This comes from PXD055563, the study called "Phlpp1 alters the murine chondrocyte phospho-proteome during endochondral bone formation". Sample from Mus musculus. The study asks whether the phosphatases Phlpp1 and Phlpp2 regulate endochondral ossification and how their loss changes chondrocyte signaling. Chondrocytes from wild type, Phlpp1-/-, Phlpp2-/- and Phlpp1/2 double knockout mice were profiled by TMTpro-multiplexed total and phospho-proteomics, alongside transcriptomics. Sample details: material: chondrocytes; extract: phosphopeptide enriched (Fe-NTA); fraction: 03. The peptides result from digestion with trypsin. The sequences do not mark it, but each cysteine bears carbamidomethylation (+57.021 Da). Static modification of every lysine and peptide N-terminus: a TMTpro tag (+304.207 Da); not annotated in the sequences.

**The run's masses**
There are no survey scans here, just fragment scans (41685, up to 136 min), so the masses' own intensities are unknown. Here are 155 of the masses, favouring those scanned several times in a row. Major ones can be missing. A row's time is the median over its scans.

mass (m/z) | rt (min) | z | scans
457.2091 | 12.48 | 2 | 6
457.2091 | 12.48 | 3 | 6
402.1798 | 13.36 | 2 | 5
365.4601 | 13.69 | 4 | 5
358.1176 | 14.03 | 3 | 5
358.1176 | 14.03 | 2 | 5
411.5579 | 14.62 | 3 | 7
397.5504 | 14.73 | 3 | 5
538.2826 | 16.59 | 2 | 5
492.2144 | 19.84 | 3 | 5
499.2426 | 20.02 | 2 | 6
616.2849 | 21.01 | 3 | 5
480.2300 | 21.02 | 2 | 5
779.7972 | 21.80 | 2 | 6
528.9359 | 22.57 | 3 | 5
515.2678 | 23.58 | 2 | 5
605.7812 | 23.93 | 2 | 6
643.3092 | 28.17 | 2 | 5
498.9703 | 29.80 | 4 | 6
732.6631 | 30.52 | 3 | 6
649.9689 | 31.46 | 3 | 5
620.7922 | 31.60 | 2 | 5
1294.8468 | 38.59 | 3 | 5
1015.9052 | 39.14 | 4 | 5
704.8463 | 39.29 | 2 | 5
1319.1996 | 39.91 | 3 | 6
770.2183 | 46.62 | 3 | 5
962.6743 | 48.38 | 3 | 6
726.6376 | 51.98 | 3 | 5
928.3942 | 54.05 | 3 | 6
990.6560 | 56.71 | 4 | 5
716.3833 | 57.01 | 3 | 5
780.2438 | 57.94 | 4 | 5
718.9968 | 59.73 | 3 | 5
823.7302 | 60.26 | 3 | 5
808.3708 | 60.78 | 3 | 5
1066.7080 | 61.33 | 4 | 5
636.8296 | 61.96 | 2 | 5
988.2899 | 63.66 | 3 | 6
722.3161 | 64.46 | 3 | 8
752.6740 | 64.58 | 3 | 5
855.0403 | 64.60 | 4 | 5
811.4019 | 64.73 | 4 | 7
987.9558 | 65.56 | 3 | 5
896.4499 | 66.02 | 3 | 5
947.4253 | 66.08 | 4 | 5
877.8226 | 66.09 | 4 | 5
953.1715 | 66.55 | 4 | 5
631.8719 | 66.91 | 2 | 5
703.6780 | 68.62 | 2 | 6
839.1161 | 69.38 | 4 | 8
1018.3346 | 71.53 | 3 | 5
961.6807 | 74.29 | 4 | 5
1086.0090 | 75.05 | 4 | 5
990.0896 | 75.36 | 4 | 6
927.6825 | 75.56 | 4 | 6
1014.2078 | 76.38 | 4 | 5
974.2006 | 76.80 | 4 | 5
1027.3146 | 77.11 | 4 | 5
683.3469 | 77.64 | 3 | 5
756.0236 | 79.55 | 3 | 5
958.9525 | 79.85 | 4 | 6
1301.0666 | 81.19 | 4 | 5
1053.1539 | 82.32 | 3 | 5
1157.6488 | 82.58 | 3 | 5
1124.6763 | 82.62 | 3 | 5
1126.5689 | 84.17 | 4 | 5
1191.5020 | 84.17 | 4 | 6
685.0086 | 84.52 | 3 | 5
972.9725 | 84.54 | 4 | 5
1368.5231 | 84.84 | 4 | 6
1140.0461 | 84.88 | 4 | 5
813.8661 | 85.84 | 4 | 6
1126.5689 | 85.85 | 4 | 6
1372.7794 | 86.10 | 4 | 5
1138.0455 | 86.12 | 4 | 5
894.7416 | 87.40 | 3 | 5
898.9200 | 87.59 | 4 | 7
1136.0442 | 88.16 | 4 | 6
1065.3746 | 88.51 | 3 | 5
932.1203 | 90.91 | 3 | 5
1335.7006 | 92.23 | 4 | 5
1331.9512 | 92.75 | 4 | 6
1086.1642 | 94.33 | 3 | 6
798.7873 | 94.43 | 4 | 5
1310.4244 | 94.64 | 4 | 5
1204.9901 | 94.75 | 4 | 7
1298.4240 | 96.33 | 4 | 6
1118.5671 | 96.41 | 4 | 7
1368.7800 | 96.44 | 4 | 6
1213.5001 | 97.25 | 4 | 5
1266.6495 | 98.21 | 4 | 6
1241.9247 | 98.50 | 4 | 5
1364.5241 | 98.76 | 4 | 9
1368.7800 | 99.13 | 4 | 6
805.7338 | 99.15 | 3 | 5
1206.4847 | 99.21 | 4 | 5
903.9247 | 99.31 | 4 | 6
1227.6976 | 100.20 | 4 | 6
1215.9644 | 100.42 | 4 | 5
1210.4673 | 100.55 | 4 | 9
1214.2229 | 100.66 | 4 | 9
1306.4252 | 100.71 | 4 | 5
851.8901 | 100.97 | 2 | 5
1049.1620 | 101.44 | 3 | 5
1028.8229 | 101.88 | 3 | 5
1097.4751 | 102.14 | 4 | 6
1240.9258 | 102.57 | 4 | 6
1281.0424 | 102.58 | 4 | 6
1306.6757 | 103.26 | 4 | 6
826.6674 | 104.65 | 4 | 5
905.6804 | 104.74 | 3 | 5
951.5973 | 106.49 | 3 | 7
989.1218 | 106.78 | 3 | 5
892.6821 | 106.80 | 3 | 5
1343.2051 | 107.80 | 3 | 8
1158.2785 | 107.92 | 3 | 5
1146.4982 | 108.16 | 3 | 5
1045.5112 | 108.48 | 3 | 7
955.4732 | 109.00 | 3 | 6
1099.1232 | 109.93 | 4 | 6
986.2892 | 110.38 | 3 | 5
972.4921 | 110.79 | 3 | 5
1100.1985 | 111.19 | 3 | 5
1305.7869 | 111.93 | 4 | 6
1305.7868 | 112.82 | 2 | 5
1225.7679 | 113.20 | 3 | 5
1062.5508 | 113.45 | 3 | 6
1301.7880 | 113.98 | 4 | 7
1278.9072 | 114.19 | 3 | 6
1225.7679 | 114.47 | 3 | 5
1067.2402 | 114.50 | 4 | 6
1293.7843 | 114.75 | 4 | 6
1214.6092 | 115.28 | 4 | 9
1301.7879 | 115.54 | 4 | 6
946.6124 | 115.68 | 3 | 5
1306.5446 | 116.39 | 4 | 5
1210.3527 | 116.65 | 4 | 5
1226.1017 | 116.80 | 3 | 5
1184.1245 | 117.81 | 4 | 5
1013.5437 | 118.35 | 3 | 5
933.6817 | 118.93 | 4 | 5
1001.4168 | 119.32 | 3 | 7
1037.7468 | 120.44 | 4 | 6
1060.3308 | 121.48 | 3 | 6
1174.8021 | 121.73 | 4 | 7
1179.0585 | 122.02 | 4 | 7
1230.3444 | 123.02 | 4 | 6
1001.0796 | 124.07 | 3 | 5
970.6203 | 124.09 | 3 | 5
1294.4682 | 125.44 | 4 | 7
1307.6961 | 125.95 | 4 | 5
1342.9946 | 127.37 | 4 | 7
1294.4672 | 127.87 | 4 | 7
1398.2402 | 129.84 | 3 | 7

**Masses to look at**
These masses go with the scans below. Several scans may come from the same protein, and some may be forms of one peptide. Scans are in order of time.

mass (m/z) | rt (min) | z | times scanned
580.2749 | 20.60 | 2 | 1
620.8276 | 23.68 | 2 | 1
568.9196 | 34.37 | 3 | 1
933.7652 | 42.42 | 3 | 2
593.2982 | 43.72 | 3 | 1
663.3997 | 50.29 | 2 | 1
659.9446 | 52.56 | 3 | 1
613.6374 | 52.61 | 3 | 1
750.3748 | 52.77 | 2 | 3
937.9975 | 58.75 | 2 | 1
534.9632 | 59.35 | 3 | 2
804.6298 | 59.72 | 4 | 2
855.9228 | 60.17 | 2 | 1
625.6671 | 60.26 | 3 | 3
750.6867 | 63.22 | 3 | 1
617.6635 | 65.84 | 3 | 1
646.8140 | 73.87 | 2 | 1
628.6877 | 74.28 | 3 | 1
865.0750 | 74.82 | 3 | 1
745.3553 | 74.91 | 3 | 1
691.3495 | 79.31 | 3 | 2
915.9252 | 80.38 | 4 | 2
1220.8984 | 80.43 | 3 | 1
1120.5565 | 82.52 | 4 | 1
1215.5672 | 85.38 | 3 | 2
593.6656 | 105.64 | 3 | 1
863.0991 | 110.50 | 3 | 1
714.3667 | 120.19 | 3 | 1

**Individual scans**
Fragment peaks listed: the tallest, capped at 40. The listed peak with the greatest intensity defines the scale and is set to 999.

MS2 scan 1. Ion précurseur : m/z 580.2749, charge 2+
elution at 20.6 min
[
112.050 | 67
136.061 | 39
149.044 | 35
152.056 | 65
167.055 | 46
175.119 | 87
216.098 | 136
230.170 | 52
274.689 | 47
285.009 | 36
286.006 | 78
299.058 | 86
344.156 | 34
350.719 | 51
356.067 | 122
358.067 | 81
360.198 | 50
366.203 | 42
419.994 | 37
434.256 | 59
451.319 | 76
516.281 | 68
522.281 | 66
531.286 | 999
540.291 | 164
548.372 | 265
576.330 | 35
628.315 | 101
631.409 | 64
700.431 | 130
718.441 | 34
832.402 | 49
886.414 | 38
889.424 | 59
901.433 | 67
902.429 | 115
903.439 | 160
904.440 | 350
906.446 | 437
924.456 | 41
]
Sequence: EAAGS(ph)GAGR
Reliability: 99%
From: Solute carrier family 22 member 23 (Slc22a23, Q3UHH2)
Identified fragments:
- 175.12: y1
- 360.20: y4
- 434.26: b1
- 576.33: b3
- 628.32: y8-98
- 531.29: prec-98^2

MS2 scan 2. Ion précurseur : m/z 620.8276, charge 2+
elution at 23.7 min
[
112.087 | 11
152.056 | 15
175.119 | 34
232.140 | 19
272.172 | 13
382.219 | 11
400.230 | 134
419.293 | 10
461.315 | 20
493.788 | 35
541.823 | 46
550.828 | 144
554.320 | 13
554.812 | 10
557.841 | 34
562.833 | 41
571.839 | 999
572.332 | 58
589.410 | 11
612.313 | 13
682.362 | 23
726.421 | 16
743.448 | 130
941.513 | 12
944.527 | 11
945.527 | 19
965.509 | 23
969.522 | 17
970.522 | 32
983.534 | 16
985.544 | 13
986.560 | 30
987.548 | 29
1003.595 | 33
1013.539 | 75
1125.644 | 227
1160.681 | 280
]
Sequence: RGVGS(ph)PAGR
Reliability: 99%
From: Histone-lysine N-methyltransferase NSD2 (Nsd2, Q8BVE8)
Identified fragments:
- 175.12: y1
- 232.14: y2
- 400.23: y4
- 461.32: b1
- 382.22: y4-18
- 682.36: y8-98
- 743.45: b5-98
- 589.41: a3
- 571.84: prec-98^2
- 612.31: prec-17^2
- 112.09: immonium R-17

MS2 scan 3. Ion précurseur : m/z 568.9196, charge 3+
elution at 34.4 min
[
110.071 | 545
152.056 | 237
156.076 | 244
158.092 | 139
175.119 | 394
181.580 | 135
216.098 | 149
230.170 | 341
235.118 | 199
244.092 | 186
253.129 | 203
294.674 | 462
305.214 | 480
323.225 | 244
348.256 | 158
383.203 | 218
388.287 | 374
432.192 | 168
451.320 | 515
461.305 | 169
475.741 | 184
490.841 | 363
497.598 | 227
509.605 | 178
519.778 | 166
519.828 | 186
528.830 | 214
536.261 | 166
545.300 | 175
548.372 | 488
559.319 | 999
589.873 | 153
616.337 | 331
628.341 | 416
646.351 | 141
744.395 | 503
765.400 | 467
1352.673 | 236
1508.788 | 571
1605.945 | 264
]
Sequence: GNS(ph)AQHS(ph)PSSLR
Reliability: 99%
From: Endonuclease/exonuclease/phosphatase family domain-containing protein 1 (Eepd1, Q3TGW2)
Identified fragments:
- 175.12: y1
- 559.32: y5
- 432.19: y7^2
- 158.09: y1-17
- 628.34: y6-98
- 765.40: y7-98
- 383.20: y7-98^2
- 545.30: b3-98
- 616.34: b4-98
- 744.40: b5-98
- 536.26: prec-98^3
- 110.07: immonium H
- 305.21: whole tag

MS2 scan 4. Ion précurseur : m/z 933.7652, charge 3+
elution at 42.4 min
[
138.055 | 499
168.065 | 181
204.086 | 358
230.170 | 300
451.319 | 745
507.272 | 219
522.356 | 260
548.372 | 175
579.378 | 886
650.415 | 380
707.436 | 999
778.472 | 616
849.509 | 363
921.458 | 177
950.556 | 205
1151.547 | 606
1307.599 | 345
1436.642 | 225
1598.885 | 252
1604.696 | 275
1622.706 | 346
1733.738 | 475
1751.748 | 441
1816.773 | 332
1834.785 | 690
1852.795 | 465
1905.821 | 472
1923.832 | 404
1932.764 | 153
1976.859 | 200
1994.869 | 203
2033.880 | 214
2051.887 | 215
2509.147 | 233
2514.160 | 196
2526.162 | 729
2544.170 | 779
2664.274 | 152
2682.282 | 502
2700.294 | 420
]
Sequence: SDREETESS(ph)EGEETAAGAGAK
Reliability: 70%
Not ruled out: SDREETES(ph)SEGEETAAGAGAK, probability 30%
From: Ceramide synthase 2 (Cers2, Q924Z4)
Identified fragments, taking the likeliest candidate:
- 451.32: y1
- 522.36: y2
- 579.38: y3
- 650.42: y4
- 707.44: y5
- 778.47: y6
- 849.51: y7
- 950.56: y8
- 507.27: b2
- 921.46: b5
- 1151.55: b7
- 1307.60: b9-98
- 1436.64: b10-98
- 1622.71: b12-98
- 1751.75: b13-98
- 1852.80: b14-98
- 1932.76: b14-18
- 1923.83: b15-98
- 1994.87: b16-98
- 2051.89: b17-98

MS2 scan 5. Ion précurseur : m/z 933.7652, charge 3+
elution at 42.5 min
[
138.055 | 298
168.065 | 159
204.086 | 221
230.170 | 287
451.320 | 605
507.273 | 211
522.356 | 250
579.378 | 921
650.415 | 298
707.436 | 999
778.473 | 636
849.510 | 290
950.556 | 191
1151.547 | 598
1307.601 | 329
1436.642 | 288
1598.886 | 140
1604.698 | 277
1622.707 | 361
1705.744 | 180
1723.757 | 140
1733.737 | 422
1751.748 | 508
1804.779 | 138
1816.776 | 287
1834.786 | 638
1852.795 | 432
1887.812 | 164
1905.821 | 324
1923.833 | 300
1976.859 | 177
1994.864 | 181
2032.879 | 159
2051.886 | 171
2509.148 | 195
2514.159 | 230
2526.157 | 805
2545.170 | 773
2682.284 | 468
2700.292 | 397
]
Sequence: SDREETESS(ph)EGEETAAGAGAK
Reliability: 70%
Not ruled out: SDREETES(ph)SEGEETAAGAGAK, probability 30%
From: Ceramide synthase 2 (Cers2, Q924Z4)
Identified fragments, taking the likeliest candidate:
- 451.32: y1
- 522.36: y2
- 579.38: y3
- 650.42: y4
- 707.44: y5
- 778.47: y6
- 849.51: y7
- 950.56: y8
- 507.27: b2
- 1151.55: b7
- 1307.60: b9-98
- 1436.64: b10-98
- 1622.71: b12-98
- 1751.75: b13-98
- 1852.80: b14-98
- 1923.83: b15-98
- 1994.86: b16-98
- 2051.89: b17-98

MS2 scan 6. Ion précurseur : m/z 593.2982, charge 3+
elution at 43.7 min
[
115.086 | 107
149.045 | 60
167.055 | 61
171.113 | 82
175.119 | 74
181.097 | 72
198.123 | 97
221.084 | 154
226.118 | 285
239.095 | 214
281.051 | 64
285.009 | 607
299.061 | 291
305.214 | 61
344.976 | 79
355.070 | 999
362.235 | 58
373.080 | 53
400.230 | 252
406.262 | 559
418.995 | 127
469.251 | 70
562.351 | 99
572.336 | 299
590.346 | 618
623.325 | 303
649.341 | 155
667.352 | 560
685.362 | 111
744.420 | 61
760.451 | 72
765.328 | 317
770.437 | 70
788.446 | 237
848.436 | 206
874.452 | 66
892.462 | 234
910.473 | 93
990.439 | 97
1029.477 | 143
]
Sequence: TPSPTPQPTS(ph)PQR
Reliability: 98%
From: Microtubule-associated serine/threonine-protein kinase 4 (Mast4, Q811L6)
Identified fragments:
- 175.12: y1
- 400.23: y3
- 765.33: y6
- 990.44: y8
- 406.26: b1
- 590.35: b3
- 788.45: b5
- 469.25: y4-98
- 667.35: y6-98
- 892.46: y8-98
- 572.34: b3-18
- 770.44: b5-18
- 562.35: a3
- 760.45: a5
- 198.12: internal PQ-28
- 226.12: internal PQ
- 305.21: whole tag

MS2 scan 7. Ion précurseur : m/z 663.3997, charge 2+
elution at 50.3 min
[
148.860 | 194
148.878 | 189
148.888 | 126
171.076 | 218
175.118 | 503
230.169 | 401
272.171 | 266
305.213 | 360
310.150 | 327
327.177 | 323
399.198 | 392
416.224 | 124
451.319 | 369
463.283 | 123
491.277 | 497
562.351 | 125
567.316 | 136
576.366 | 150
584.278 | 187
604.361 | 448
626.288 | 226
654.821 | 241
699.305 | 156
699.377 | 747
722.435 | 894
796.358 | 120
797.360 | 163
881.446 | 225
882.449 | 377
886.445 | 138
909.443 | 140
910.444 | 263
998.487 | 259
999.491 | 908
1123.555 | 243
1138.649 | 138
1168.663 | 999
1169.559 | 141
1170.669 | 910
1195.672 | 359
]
Sequence: GELEAAK
Reliability: 80%
From: C-Jun-amino-terminal kinase-interacting protein 3 (Mapk8ip3, Q9ESN9), if the peptide is right
Identified fragments:
- 451.32: y1
- 722.44: y4
- 491.28: b2
- 604.36: b3
- 463.28: a2
- 576.37: a3
- 305.21: whole tag

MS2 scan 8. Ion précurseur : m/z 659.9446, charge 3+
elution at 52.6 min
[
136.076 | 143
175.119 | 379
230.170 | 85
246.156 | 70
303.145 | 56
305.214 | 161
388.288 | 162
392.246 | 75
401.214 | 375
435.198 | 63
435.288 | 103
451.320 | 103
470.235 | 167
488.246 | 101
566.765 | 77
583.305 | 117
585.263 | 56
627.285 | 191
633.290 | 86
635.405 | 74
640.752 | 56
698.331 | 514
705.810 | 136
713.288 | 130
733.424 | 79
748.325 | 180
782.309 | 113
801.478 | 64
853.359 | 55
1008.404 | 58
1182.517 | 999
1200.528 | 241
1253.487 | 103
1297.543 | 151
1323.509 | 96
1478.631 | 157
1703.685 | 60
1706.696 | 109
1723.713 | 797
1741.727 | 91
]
Sequence: YDDYRDYDS(ph)PER
Reliability: 99%
From: RNA-binding protein 5 (Rbm5, Q91YE7)
Identified fragments:
- 175.12: y1
- 401.21: y3
- 640.75: y9^2
- 583.31: b2
- 698.33: b3
- 566.77: b6^2
- 705.81: b8^2
- 470.24: y4-98
- 585.26: y5-98
- 748.33: y6-98
- 1182.52: y9-98
- 1297.54: y10-98
- 627.29: prec-98^3
- 435.20: internal DYR
- 136.08: immonium Y
- 305.21: whole tag

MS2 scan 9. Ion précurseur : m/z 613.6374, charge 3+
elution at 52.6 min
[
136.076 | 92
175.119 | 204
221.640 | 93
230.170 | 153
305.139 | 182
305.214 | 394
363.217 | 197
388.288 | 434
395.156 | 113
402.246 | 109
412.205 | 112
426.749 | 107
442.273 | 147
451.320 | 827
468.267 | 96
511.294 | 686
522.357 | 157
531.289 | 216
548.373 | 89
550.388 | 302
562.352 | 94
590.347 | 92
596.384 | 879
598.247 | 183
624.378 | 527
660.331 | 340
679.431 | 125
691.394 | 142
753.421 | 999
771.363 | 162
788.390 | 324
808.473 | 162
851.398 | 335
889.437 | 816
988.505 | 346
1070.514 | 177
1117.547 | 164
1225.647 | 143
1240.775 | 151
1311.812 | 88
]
Sequence: HS(ph)LEVTQEEVQR
Reliability: 99%
From: Microtubule-associated serine/threonine-protein kinase 4 (Mast4, Q811L6)
Identified fragments:
- 175.12: y1
- 402.25: y3
- 531.29: y4
- 660.33: y5
- 788.39: y6
- 889.44: y7
- 988.51: y8
- 1117.55: y9
- 442.27: b1
- 221.64: b1^2
- 305.14: b2^2
- 851.40: b4
- 771.36: y6-17
- 511.29: b2-98
- 624.38: b3-98
- 753.42: b4-98
- 426.75: b5-98^2
- 305.21: whole tag

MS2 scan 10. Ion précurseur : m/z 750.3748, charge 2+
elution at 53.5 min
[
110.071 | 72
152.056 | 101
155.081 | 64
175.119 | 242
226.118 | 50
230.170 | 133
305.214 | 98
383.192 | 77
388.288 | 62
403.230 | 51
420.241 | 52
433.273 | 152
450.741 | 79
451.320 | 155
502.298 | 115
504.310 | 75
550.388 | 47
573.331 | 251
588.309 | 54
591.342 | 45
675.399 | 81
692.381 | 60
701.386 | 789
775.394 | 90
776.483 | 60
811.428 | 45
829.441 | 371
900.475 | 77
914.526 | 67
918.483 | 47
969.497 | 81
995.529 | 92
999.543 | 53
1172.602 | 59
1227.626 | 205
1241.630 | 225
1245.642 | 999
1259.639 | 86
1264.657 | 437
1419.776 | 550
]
Sequence: QAS(ph)PTEVVER
Reliability: 98%
From: Pumilio homolog 2 (Pum2, Q80U58)
Identified fragments:
- 175.12: y1
- 403.23: y3
- 502.30: y4
- 829.44: y7
- 433.27: b1
- 504.31: b2
- 811.43: y7-18
- 969.50: y9-98
- 573.33: b3-98
- 900.48: b6-98
- 999.54: b7-98
- 701.39: prec-98^2
- 305.21: whole tag

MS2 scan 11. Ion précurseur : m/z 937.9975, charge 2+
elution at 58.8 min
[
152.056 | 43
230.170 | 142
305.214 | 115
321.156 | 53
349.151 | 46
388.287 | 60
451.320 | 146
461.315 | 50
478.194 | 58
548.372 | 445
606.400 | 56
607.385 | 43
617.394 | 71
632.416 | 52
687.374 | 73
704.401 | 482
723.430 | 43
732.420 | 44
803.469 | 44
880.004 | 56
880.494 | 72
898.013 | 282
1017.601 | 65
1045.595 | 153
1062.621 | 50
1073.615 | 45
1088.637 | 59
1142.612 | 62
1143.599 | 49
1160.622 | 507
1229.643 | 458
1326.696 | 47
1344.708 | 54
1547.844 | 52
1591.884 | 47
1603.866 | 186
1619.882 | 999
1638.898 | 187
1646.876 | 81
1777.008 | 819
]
Sequence: RAGDVLEDS(ph)PK
Reliability: 99%
From: Hepatoma-derived growth factor (Hdgf, P51859)
Identified fragments:
- 451.32: y1
- 548.37: y2
- 461.32: b1
- 704.40: b4
- 803.47: b5
- 1045.60: b7
- 1160.62: b8
- 617.39: y3-98
- 732.42: y4-98
- 1073.62: y7-98
- 687.37: b4-17
- 1142.61: b8-18
- 1143.60: b8-17
- 1229.64: b9-98
- 1326.70: b10-98
- 1017.60: a7
- 305.21: whole tag

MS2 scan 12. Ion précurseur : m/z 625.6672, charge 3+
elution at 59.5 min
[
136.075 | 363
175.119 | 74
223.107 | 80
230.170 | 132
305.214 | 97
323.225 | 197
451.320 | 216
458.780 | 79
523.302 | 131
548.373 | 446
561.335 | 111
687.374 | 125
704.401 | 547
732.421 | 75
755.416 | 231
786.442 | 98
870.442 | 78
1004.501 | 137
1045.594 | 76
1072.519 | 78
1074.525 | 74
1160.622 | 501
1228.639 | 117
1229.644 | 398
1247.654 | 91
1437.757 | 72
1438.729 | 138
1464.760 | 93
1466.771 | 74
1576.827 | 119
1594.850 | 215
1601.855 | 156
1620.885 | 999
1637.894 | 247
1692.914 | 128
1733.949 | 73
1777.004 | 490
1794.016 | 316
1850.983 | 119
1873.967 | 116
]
Same neutral mass as scan 11, in a different charge state. Shared peaks include scan 11's b4, b7, b8, y1 and y2.
Sequence: RAGDVLEDS(ph)PK
Reliability: 99%
From: Hepatoma-derived growth factor (Hdgf, P51859)
Identified fragments:
- 451.32: y1
- 548.37: y2
- 1072.52: y6
- 704.40: b4
- 458.78: b6^2
- 1045.59: b7
- 523.30: b7^2
- 1160.62: b8
- 732.42: y4-98
- 687.37: b4-17
- 786.44: b5-17
- 1229.64: b9-98
- 305.21: whole tag

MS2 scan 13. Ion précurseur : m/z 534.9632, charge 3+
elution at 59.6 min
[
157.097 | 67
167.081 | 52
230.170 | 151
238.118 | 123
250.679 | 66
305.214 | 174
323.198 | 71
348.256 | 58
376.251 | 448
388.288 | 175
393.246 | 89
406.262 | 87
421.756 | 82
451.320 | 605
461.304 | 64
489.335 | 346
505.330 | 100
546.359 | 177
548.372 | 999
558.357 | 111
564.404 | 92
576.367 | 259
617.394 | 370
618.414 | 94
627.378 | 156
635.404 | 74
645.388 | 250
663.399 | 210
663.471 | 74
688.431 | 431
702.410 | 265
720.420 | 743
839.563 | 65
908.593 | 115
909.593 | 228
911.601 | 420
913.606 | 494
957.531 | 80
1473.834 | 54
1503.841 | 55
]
Sequence: ALSSGPAS(ph)PK
Reliability: 99%
From: Cryptochrome-2 (Cry2, Q9R194)
Identified fragments:
- 451.32: y1
- 548.37: y2
- 376.25: b1
- 489.34: b2
- 576.37: b3
- 663.40: b4
- 720.42: b5
- 617.39: y3-98
- 688.43: y4-98
- 393.25: y5-98^2
- 421.76: y6-98^2
- 558.36: b3-18
- 645.39: b4-18
- 702.41: b5-18
- 957.53: b8-98
- 348.26: a1
- 635.40: a4
- 305.21: whole tag

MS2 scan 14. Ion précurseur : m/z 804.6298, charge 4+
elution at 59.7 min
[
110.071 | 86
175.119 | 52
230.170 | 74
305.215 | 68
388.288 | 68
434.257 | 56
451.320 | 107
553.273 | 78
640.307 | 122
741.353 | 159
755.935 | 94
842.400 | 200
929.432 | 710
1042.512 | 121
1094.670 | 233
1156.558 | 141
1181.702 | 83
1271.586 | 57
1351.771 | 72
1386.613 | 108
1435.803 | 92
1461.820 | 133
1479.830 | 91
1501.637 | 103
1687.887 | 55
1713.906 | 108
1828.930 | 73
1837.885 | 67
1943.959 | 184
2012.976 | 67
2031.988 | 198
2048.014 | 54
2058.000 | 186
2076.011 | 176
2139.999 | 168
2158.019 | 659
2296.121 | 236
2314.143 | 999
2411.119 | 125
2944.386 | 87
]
Sequence: EIKDSTS(ph)QHDDDNISTTSGFSSR
Reliability: 60%
Not ruled out: EIKDST(ph)SQHDDDNISTTSGFSSR, probability 35%
From: Nuclear pore complex protein Nup153 (Nup153, E9Q3G8)
Identified fragments, taking the likeliest candidate:
- 175.12: y1
- 553.27: y5
- 640.31: y6
- 741.35: y7
- 842.40: y8
- 929.43: y9
- 1042.51: y10
- 1156.56: y11
- 1271.59: y12
- 1386.61: y13
- 1501.64: y14
- 434.26: b1
- 1094.67: b4
- 1181.70: b5
- 1351.77: b7-98
- 1479.83: b8-98
- 2076.01: b13-98
- 110.07: immonium H
- 305.22: whole tag

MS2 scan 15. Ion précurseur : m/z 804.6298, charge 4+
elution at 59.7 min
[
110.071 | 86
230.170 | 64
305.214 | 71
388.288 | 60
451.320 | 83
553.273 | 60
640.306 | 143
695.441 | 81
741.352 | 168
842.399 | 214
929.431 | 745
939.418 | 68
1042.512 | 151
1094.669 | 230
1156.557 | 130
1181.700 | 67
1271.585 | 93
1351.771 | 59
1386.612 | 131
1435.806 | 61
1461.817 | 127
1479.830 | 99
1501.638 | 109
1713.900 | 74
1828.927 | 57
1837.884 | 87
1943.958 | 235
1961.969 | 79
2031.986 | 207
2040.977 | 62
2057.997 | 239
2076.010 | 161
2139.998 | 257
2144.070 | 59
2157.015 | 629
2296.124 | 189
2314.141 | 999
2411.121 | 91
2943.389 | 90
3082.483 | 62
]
Sequence: EIKDSTS(ph)QHDDDNISTTSGFSSR
Reliability: 60%
Not ruled out: EIKDST(ph)SQHDDDNISTTSGFSSR, probability 35%
From: Nuclear pore complex protein Nup153 (Nup153, E9Q3G8)
Identified fragments, taking the likeliest candidate:
- 553.27: y5
- 640.31: y6
- 741.35: y7
- 842.40: y8
- 929.43: y9
- 1042.51: y10
- 1156.56: y11
- 1271.59: y12
- 1386.61: y13
- 1501.64: y14
- 1094.67: b4
- 1181.70: b5
- 1351.77: b7-98
- 1479.83: b8-98
- 1961.97: b12-98
- 2076.01: b13-98
- 2943.39: b22-98
- 110.07: immonium H
- 305.21: whole tag

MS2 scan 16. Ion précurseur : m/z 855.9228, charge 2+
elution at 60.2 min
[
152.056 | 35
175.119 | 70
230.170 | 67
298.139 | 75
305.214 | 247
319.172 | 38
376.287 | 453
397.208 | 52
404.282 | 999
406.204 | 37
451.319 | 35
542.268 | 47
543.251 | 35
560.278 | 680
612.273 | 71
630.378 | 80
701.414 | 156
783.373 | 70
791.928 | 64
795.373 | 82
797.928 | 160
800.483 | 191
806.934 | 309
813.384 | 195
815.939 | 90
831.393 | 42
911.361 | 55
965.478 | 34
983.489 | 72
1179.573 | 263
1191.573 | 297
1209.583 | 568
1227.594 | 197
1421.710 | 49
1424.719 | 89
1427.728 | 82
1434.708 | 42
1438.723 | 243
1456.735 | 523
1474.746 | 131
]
Sequence: VPEAVPSS(ph)PGSGSR
Reliability: 90%
Not ruled out: VPEAVPS(ph)SPGSGSR, probability 10%
From: Crystallin beta-gamma domain containing 1 (Crybg1, A0A0G2JG52)
Identified fragments, taking the likeliest candidate:
- 175.12: y1
- 319.17: y3
- 406.20: y4
- 560.28: y6
- 911.36: y9
- 404.28: b1
- 630.38: b3
- 701.41: b4
- 800.48: b5
- 542.27: y6-18
- 543.25: y6-17
- 813.38: y9-98
- 983.49: y11-98
- 1209.58: y13-98
- 376.29: a1
- 806.93: prec-98^2
- 298.14: internal PEA
- 397.21: internal PEAV
- 305.21: whole tag

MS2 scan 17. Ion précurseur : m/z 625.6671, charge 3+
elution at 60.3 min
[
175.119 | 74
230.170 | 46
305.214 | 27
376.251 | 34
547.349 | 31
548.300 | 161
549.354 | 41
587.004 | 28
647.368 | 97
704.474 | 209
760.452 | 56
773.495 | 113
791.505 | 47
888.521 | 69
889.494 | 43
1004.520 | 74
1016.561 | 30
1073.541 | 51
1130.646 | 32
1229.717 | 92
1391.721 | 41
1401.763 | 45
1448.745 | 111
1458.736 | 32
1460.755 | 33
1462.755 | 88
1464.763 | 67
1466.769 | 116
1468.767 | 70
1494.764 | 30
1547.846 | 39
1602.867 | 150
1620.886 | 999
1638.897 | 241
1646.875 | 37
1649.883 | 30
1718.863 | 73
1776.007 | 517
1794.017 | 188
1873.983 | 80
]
Sequence: AGDVLEDS(ph)PKR
Reliability: 99%
From: Hepatoma-derived growth factor (Hdgf, P51859)
Identified fragments:
- 175.12: y1
- 704.47: y3
- 376.25: b1
- 548.30: b3
- 647.37: b4
- 760.45: b5
- 889.49: b6
- 1004.52: b7
- 773.50: y4-98
- 888.52: y5-98
- 1130.65: y7-98
- 1229.72: y8-98
- 1401.76: y10-98
- 1073.54: b8-98
- 305.21: whole tag

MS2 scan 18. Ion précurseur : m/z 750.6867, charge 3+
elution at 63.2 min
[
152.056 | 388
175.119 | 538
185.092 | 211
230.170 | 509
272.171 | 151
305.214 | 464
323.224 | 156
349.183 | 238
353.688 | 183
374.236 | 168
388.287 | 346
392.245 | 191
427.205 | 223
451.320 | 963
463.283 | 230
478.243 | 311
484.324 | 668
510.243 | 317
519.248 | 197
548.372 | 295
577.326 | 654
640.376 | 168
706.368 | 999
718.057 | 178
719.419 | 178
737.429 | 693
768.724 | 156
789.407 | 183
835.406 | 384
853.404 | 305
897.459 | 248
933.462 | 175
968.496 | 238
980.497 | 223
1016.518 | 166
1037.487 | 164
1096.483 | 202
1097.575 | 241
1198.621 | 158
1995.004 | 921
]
Sequence: SANEM(ox)TTVTCPSS(ph)PVLR
Reliability: 90%
Not ruled out: SANEM(ox)TTVTCPS(ph)SPVLR, probability 10%
From: Microcephalin (Mcph1, Q7TT79)
Identified fragments, taking the likeliest candidate:
- 175.12: y1
- 484.32: y4
- 835.41: y7
- 1096.48: y9
- 392.25: b1
- 463.28: b2
- 577.33: b3
- 706.37: b4
- 853.40: b5
- 640.38: y6-98
- 737.43: y7-98
- 897.46: y8-98
- 1097.58: y10-98
- 1198.62: y11-98
- 789.41: b5-64
- 1037.49: b7-18
- 185.09: internal PS
- 305.21: whole tag

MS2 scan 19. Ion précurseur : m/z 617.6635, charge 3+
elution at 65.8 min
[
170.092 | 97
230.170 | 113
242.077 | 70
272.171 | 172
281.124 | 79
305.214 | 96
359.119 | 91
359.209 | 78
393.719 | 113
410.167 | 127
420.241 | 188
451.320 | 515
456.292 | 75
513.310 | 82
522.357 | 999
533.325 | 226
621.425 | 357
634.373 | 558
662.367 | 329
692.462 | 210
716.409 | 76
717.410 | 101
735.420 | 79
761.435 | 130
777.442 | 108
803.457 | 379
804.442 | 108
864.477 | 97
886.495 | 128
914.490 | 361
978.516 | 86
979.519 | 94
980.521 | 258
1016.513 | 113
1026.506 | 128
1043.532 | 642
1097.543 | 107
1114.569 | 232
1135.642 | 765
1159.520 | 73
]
Sequence: DLTTS(ph)QEAVAK
Reliability: 90%
Not ruled out: DLTT(ph)SQEAVAK, probability 5%
From: TBC1 domain family member 31 (Tbc1d31, Q6NXY1)
Identified fragments, taking the likeliest candidate:
- 451.32: y1
- 522.36: y2
- 621.43: y3
- 692.46: y4
- 420.24: b1
- 533.33: b2
- 634.37: b3
- 735.42: b4
- 1159.52: b7
- 717.41: b4-18
- 804.44: b5-98
- 305.21: whole tag

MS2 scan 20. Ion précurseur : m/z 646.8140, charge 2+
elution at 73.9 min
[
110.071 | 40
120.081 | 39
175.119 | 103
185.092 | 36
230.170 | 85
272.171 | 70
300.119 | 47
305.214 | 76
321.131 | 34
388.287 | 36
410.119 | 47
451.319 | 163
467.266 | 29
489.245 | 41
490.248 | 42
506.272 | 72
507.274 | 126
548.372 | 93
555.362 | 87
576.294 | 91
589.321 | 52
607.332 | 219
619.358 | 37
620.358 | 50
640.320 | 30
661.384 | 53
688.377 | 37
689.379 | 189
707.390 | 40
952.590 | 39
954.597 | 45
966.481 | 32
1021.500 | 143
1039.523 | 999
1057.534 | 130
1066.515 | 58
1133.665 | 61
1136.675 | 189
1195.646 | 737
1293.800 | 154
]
Sequence: SDS(ph)LPSFR
Reliability: 98%
From: Microtubule-associated serine/threonine-protein kinase 4 (Mast4, Q811L6)
Identified fragments:
- 175.12: y1
- 506.27: y4
- 619.36: y5
- 507.27: b2
- 489.25: y4-17
- 688.38: y6-98
- 576.29: b3-98
- 689.38: b4-98
- 120.08: immonium F
- 305.21: whole tag

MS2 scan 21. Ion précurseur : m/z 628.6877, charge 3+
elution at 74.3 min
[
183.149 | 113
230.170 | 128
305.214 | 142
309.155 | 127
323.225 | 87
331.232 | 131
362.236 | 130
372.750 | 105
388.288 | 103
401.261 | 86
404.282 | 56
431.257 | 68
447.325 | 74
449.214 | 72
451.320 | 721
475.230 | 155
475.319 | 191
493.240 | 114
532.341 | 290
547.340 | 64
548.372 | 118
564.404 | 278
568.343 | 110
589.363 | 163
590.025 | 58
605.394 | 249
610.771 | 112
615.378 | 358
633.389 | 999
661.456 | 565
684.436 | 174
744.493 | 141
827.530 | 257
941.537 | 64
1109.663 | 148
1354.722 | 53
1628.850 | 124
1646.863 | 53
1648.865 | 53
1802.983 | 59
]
Sequence: GIGTPPNTT(ph)PIK
Reliability: 98%
From: Histone-lysine N-methyltransferase NSD2 (Nsd2, Q8BVE8)
Identified fragments:
- 451.32: y1
- 564.40: y2
- 661.46: y3
- 331.23: y3^2
- 362.24: b1
- 475.32: b2
- 532.34: b3
- 633.39: b4
- 941.54: b7
- 744.49: y4-98
- 372.75: y4-98^2
- 615.38: b4-18
- 447.33: a2
- 605.39: a4
- 309.16: internal PPN
- 305.21: whole tag

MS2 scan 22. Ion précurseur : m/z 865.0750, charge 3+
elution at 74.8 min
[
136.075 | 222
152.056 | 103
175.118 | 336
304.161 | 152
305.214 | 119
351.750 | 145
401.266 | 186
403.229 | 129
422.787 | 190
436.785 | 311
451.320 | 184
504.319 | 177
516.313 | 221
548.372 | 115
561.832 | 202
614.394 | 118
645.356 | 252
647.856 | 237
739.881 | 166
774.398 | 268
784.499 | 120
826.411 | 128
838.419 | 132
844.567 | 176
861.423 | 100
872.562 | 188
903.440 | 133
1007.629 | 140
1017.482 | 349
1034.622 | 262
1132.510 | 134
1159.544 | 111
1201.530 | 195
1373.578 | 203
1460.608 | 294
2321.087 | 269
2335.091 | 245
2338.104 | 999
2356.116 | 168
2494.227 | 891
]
Sequence: RGLVAAYSGDS(ph)DNEEELVER
Reliability: 99%
From: RNA-binding protein 5 (Rbm5, Q91YE7)
Identified fragments:
- 175.12: y1
- 304.16: y2
- 403.23: y3
- 516.31: y4
- 645.36: y5
- 774.40: y6
- 903.44: y7
- 1017.48: y8
- 1132.51: y9
- 401.27: b5^2
- 872.56: b6
- 436.79: b6^2
- 561.83: b8^2
- 647.86: b10^2
- 1201.53: y10-98
- 1373.58: y12-98
- 1460.61: y13-98
- 614.39: b3-17
- 784.50: b5-17
- 739.88: b12-98^2
- 861.42: b14-98^2
- 844.57: a6
- 136.08: immonium Y
- 305.21: whole tag

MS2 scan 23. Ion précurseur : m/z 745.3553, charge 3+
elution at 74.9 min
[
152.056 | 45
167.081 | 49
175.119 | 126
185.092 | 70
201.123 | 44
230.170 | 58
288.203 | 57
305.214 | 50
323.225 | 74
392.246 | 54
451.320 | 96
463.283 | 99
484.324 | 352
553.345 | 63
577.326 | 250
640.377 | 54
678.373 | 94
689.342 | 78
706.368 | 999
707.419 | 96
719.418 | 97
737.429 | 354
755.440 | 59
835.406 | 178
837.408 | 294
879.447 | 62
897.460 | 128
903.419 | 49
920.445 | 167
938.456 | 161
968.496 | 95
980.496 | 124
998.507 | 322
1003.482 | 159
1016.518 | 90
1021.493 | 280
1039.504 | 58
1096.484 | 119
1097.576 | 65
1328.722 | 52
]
Against scan 18, the neutral mass is about 15.99 Da lighter. Recurring here: that scan's b1, b2, b3, b4, y1, y4, y7 and y9. Moved by the same mass: scan 18's b5 to 837.41.
Sequence: SANEMTTVTCPSS(ph)PVLR
Reliability: 98%
From: Microcephalin (Mcph1, Q7TT79)
Identified fragments:
- 175.12: y1
- 288.20: y2
- 484.32: y4
- 835.41: y7
- 1096.48: y9
- 392.25: b1
- 463.28: b2
- 577.33: b3
- 706.37: b4
- 837.41: b5
- 938.46: b6
- 1039.50: b7
- 553.35: y5-98
- 640.38: y6-98
- 737.43: y7-98
- 897.46: y8-98
- 998.51: y9-98
- 1097.58: y10-98
- 689.34: b4-17
- 920.45: b6-18
- 1021.49: b7-18
- 678.37: a4
- 167.08: internal PS-18
- 185.09: internal PS
- 201.12: internal TV
- 305.21: whole tag

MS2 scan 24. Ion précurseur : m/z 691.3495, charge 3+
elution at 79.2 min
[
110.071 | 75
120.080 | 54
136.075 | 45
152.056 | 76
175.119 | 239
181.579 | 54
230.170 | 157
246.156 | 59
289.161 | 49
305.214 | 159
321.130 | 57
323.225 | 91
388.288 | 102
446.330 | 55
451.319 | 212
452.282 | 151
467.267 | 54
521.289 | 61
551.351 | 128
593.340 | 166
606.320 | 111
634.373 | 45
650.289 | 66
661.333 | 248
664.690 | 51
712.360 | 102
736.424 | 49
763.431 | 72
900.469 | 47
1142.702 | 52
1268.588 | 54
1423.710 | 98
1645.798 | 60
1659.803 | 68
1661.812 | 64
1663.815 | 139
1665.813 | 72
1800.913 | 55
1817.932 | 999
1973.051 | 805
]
Sequence: FVPDKEFSGS(ph)DR
Reliability: 60%
Not ruled out: FVPDKEFS(ph)GSDR, probability 40%
From: SNW domain-containing protein 1 (Snw1, Q9CSN1)
Identified fragments, taking the likeliest candidate:
- 175.12: y1
- 452.28: b1
- 551.35: b2
- 763.43: b4
- 736.42: b7^2
- 650.29: y6-98
- 606.32: y8-98^2
- 1423.71: y10-98
- 712.36: y10-98^2
- 900.47: b11-98^2
- 120.08: immonium F
- 305.21: whole tag

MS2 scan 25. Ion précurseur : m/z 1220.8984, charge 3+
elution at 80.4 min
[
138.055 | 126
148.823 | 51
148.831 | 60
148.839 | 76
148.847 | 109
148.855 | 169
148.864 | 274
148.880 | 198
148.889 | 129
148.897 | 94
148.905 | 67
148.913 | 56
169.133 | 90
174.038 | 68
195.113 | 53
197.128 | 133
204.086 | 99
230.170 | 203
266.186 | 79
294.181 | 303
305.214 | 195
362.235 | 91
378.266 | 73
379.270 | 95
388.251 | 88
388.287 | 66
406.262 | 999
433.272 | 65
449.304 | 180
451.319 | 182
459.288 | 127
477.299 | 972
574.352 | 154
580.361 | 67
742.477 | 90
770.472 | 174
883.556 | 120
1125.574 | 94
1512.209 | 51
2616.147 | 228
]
Sequence: TAPPVLPT(ph)GYDSEEEEESRPM(ox)SYDEK
Reliability: 20%
Not ruled out: TAPPVLPTGYDS(ph)EEEEESRPM(ox)SYDEK, probability 20%; TAPPVLPTGYDSEEEEESRPM(ox)S(ph)YDEK, probability 15%; TAPPVLPTGYDSEEEEES(ph)RPM(ox)SYDEK, probability 15%
From: Bromodomain-containing protein 2 (Brd2, Q7JJ13), if the peptide is right
Identified fragments, taking the likeliest candidate:
- 451.32: y1
- 580.36: y2
- 406.26: b1
- 477.30: b2
- 574.35: b3
- 770.47: b5
- 883.56: b6
- 1125.57: y7-64
- 459.29: b2-18
- 378.27: a1
- 449.30: a2
- 742.48: a5
- 169.13: internal PV-28
- 195.11: internal PP
- 197.13: internal PV
- 294.18: internal PPV
- 305.21: whole tag

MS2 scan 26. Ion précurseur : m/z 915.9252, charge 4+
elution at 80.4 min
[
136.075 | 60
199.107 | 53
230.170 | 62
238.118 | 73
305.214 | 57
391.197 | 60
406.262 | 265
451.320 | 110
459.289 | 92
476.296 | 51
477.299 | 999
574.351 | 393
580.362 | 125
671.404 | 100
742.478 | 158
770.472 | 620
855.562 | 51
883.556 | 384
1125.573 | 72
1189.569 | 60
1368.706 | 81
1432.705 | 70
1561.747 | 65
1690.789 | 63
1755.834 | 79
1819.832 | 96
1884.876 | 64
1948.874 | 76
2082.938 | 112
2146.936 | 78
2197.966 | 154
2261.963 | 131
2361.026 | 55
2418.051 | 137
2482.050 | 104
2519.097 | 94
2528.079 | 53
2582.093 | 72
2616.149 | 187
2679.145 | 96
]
Sequence: TAPPVLPTGYDS(ph)EEEEESRPM(ox)SYDEK
Reliability: 90%
Not ruled out: TAPPVLPT(ph)GYDSEEEEESRPM(ox)SYDEK, probability 10%
From: Bromodomain-containing protein 2 (Brd2, Q7JJ13)
Identified fragments, taking the likeliest candidate:
- 451.32: y1
- 580.36: y2
- 1189.57: y7
- 1432.71: y9
- 1561.75: y10
- 1690.79: y11
- 1819.83: y12
- 1948.87: y13
- 406.26: b1
- 477.30: b2
- 574.35: b3
- 671.40: b4
- 770.47: b5
- 883.56: b6
- 1125.57: y7-64
- 1368.71: y9-64
- 1755.83: y12-64
- 1884.88: y13-64
- 2146.94: y15-98
- 2261.96: y16-98
- 2482.05: y18-98
- 459.29: b2-18
- 742.48: a5
- 855.56: a6
- 199.11: internal PT
- 136.08: immonium Y
- 305.21: whole tag

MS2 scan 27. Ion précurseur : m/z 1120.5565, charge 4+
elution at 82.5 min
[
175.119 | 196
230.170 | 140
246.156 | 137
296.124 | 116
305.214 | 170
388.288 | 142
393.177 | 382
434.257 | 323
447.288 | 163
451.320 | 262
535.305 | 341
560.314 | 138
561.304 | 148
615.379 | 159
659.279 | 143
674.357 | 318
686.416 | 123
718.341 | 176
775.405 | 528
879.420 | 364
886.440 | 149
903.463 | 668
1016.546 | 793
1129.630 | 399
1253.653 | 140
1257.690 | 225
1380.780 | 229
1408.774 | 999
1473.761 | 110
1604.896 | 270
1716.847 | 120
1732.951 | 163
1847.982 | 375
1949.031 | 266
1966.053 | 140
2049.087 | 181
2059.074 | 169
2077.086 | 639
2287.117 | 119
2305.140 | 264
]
Sequence: ETPSCPKPVQDTQPPES(ph)PVENSEQLLQTNSGAVAR
Reliability: 99%
From: Mitochondrial antiviral-signaling protein (Mavs, Q8VCF0)
Identified fragments:
- 175.12: y1
- 246.16: y2
- 560.31: y6
- 674.36: y7
- 775.41: y8
- 903.46: y9
- 1016.55: y10
- 1129.63: y11
- 1257.69: y12
- 1473.76: y14
- 1716.85: y16
- 434.26: b1
- 535.31: b2
- 879.42: b5
- 1408.77: b7
- 1604.90: b9
- 1732.95: b10
- 1847.98: b11
- 1949.03: b12
- 2077.09: b13
- 886.44: y9-17
- 2305.14: y22-98
- 2059.07: b13-18
- 1380.78: a7
- 2049.09: a13
- 305.21: whole tag

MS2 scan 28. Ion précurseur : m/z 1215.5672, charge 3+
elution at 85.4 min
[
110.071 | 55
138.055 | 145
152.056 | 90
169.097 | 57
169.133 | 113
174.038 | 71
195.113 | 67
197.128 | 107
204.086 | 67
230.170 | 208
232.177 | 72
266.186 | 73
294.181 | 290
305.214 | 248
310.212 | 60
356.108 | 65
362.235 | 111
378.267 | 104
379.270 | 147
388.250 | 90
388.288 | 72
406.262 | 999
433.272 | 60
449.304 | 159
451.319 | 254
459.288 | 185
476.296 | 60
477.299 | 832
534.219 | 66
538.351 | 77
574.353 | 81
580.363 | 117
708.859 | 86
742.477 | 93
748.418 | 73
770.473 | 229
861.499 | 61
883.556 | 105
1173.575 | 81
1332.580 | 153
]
Sequence: TAPPVLPTGYDS(ph)EEEEESRPMSYDEK
Reliability: 35%
Not ruled out: TAPPVLPT(ph)GYDSEEEEESRPMSYDEK, probability 35%; TAPPVLPTGYDSEEEEES(ph)RPMSYDEK, probability 15%
From: Bromodomain-containing protein 2 (Brd2, Q7JJ13)
Identified fragments, taking the likeliest candidate:
- 451.32: y1
- 580.36: y2
- 1173.58: y7
- 708.86: y9^2
- 406.26: b1
- 477.30: b2
- 574.35: b3
- 770.47: b5
- 883.56: b6
- 1332.58: y20-98^2
- 459.29: b2-18
- 378.27: a1
- 449.30: a2
- 742.48: a5
- 169.10: internal AP
- 169.13: internal PV-28
- 195.11: internal PP
- 197.13: internal PV
- 294.18: internal PPV
- 310.21: internal PVL
- 534.22: internal PTGYD
- 305.21: whole tag

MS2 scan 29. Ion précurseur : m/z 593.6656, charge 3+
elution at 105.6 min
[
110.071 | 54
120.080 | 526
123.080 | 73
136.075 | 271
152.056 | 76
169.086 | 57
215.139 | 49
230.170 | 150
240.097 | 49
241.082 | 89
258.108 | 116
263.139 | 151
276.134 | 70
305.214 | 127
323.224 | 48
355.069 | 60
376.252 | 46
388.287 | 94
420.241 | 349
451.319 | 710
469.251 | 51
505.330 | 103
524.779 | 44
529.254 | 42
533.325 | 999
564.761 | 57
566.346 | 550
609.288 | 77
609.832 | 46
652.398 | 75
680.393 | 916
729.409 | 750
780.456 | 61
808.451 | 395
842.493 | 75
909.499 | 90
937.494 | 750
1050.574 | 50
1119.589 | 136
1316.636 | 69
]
Sequence: DIFQEIYDK
Reliability: 99%
From: Isocitrate dehydrogenase [NADP] cytoplasmic (Idh1, O88844)
Identified fragments:
- 451.32: y1
- 566.35: y2
- 729.41: y3
- 842.49: y4
- 420.24: b1
- 533.33: b2
- 680.39: b3
- 808.45: b4
- 937.49: b5
- 1050.57: b6
- 505.33: a2
- 652.40: a3
- 780.46: a4
- 909.50: a5
- 240.10: internal QE-18
- 258.11: internal QE
- 276.13: internal FQ
- 120.08: immonium F
- 136.08: immonium Y
- 305.21: whole tag

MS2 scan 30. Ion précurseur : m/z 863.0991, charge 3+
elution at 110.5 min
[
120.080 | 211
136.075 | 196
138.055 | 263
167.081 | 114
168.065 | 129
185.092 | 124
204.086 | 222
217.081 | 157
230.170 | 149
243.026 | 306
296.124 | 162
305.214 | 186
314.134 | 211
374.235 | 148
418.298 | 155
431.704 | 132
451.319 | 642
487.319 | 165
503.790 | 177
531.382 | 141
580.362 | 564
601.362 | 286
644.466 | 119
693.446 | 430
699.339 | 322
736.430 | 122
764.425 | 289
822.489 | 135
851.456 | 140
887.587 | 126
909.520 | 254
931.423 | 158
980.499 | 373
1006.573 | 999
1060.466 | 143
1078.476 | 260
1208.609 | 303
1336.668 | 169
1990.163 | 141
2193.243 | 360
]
Sequence: S(ph)INYSELDQFPSELEK
Reliability: 99%
From: Lymphocyte-specific helicase (Hells, Q60848)
Identified fragments:
- 451.32: y1
- 580.36: y2
- 693.45: y3
- 822.49: y4
- 909.52: y5
- 1006.57: y6
- 503.79: y6^2
- 699.34: b3
- 1078.48: b6
- 487.32: b2-98
- 601.36: b3-98
- 764.43: b4-98
- 851.46: b5-98
- 931.42: b5-18
- 980.50: b6-98
- 1060.47: b6-18
- 1208.61: b8-98
- 1336.67: b9-98
- 167.08: internal PS-18
- 185.09: internal PS
- 217.08: internal SE
- 296.12: internal PSE-18
- 314.13: internal PSE
- 120.08: immonium F
- 136.08: immonium Y
- 305.21: whole tag

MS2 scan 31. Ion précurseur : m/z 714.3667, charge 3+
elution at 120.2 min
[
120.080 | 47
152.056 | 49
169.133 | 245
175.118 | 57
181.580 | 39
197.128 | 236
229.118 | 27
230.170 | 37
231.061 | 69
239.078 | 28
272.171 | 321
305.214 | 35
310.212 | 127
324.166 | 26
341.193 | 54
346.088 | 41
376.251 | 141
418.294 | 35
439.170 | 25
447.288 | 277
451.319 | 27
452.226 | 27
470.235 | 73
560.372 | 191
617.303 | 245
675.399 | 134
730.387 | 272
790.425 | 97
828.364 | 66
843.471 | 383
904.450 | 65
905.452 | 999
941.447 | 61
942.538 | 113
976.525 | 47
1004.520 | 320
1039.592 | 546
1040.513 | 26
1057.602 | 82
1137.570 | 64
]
Sequence: AALDDDVPVLLFES(ph)PR
Reliability: 99%
From: Microcephalin (Mcph1, Q7TT79)
Identified fragments:
- 175.12: y1
- 272.17: y2
- 439.17: y3
- 828.36: y6
- 941.45: y7
- 1040.51: y8
- 1137.57: y9
- 376.25: b1
- 447.29: b2
- 560.37: b3
- 675.40: b4
- 790.43: b5
- 905.45: b6
- 1004.52: b7
- 341.19: y3-98
- 470.24: y4-98
- 617.30: y5-98
- 730.39: y6-98
- 843.47: y7-98
- 942.54: y8-98
- 1039.59: y9-98
- 976.53: a7
- 169.13: internal VP-28
- 197.13: internal VP
- 229.12: internal LD
- 231.06: internal DD
- 310.21: internal PVL
- 346.09: internal DDD
- 120.08: immonium F
- 305.21: whole tag

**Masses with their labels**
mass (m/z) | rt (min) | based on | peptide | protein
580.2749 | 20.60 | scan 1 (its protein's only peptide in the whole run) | EAAGS(ph)GAGR | Slc22a23 (rests on one peptide)
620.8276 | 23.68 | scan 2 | RGVGS(ph)PAGR | Nsd2
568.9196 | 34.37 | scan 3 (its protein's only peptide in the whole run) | GNS(ph)AQHS(ph)PSSLR | Eepd1 (rests on one peptide)
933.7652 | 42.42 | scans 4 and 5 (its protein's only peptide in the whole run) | SDREETESS(ph)EGEETAAGAGAK (site uncertain) | Cers2 (rests on one peptide)
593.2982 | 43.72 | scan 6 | TPSPTPQPTS(ph)PQR | Mast4
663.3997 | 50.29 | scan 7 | GELEAAK (uncertain) | Mapk8ip3, if the peptide is right
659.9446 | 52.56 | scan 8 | YDDYRDYDS(ph)PER | Rbm5
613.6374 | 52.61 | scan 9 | HS(ph)LEVTQEEVQR | Mast4
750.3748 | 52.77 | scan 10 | QAS(ph)PTEVVER | Pum2
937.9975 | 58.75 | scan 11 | RAGDVLEDS(ph)PK | Hdgf
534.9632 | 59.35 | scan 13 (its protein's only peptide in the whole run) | ALSSGPAS(ph)PK | Cry2 (rests on one peptide)
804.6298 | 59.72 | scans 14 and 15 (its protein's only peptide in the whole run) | EIKDSTS(ph)QHDDDNISTTSGFSSR (site uncertain) | Nup153 (rests on one peptide)
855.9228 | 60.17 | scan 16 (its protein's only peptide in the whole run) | VPEAVPSS(ph)PGSGSR (site uncertain) | Crybg1 (rests on one peptide)
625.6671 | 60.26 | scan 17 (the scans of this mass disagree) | AGDVLEDS(ph)PKR | Hdgf
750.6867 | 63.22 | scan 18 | SANEM(ox)TTVTCPSS(ph)PVLR (site uncertain) | Mcph1
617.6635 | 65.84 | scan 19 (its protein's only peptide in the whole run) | DLTTS(ph)QEAVAK (site uncertain) | Tbc1d31 (rests on one peptide)
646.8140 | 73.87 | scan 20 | SDS(ph)LPSFR | Mast4
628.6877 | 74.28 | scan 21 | GIGTPPNTT(ph)PIK | Nsd2
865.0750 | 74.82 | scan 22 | RGLVAAYSGDS(ph)DNEEELVER | Rbm5
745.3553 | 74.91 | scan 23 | SANEMTTVTCPSS(ph)PVLR | Mcph1
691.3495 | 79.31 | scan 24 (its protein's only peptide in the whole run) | FVPDKEFSGS(ph)DR (site uncertain) | Snw1 (rests on one peptide)
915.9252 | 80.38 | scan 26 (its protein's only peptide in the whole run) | TAPPVLPTGYDS(ph)EEEEESRPM(ox)SYDEK (site uncertain) | Brd2 (rests on one peptide)
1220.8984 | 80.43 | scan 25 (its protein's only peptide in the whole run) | TAPPVLPT(ph)GYDSEEEEESRPM(ox)SYDEK (only a guess) | Brd2, if the peptide is right (rests on one peptide)
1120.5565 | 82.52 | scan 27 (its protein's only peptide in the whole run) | ETPSCPKPVQDTQPPES(ph)PVENSEQLLQTNSGAVAR | Mavs (rests on one peptide)
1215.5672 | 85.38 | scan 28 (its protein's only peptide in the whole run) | TAPPVLPTGYDS(ph)EEEEESRPMSYDEK (site uncertain) | Brd2 (rests on one peptide)
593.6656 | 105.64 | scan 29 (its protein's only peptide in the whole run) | DIFQEIYDK | Idh1 (rests on one peptide)
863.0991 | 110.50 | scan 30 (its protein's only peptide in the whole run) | S(ph)INYSELDQFPSELEK | Hells (rests on one peptide)
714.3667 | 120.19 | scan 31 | AALDDDVPVLLFES(ph)PR | Mcph1

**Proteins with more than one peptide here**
- Scans 2 and 21: 2 peptides of Histone-lysine N-methyltransferase NSD2 (Nsd2, Q8BVE8). These scans cover residues 107-118 and 433-441 of its 1365 residues.
- Scans 6, 9 and 20: 3 peptides of Microtubule-associated serine/threonine-protein kinase 4 (Mast4, Q811L6). These scans cover residues 1380-1392, 1464-1475 and 2515-2522 of its 2618 residues.
- Scans 8 and 22: 2 peptides of RNA-binding protein 5 (Rbm5, Q91YE7). These scans cover residues 51-62 and 614-633 of its 815 residues.
- Scans 11, 12 and 17: 2 peptides of Hepatoma-derived growth factor (Hdgf, P51859). These scans cover residues 157-168 of its 237 residues.
- Scans 18, 23 and 31: 2 peptides of Microcephalin (Mcph1, Q7TT79). These scans cover residues 149-164 and 248-264 of its 822 residues.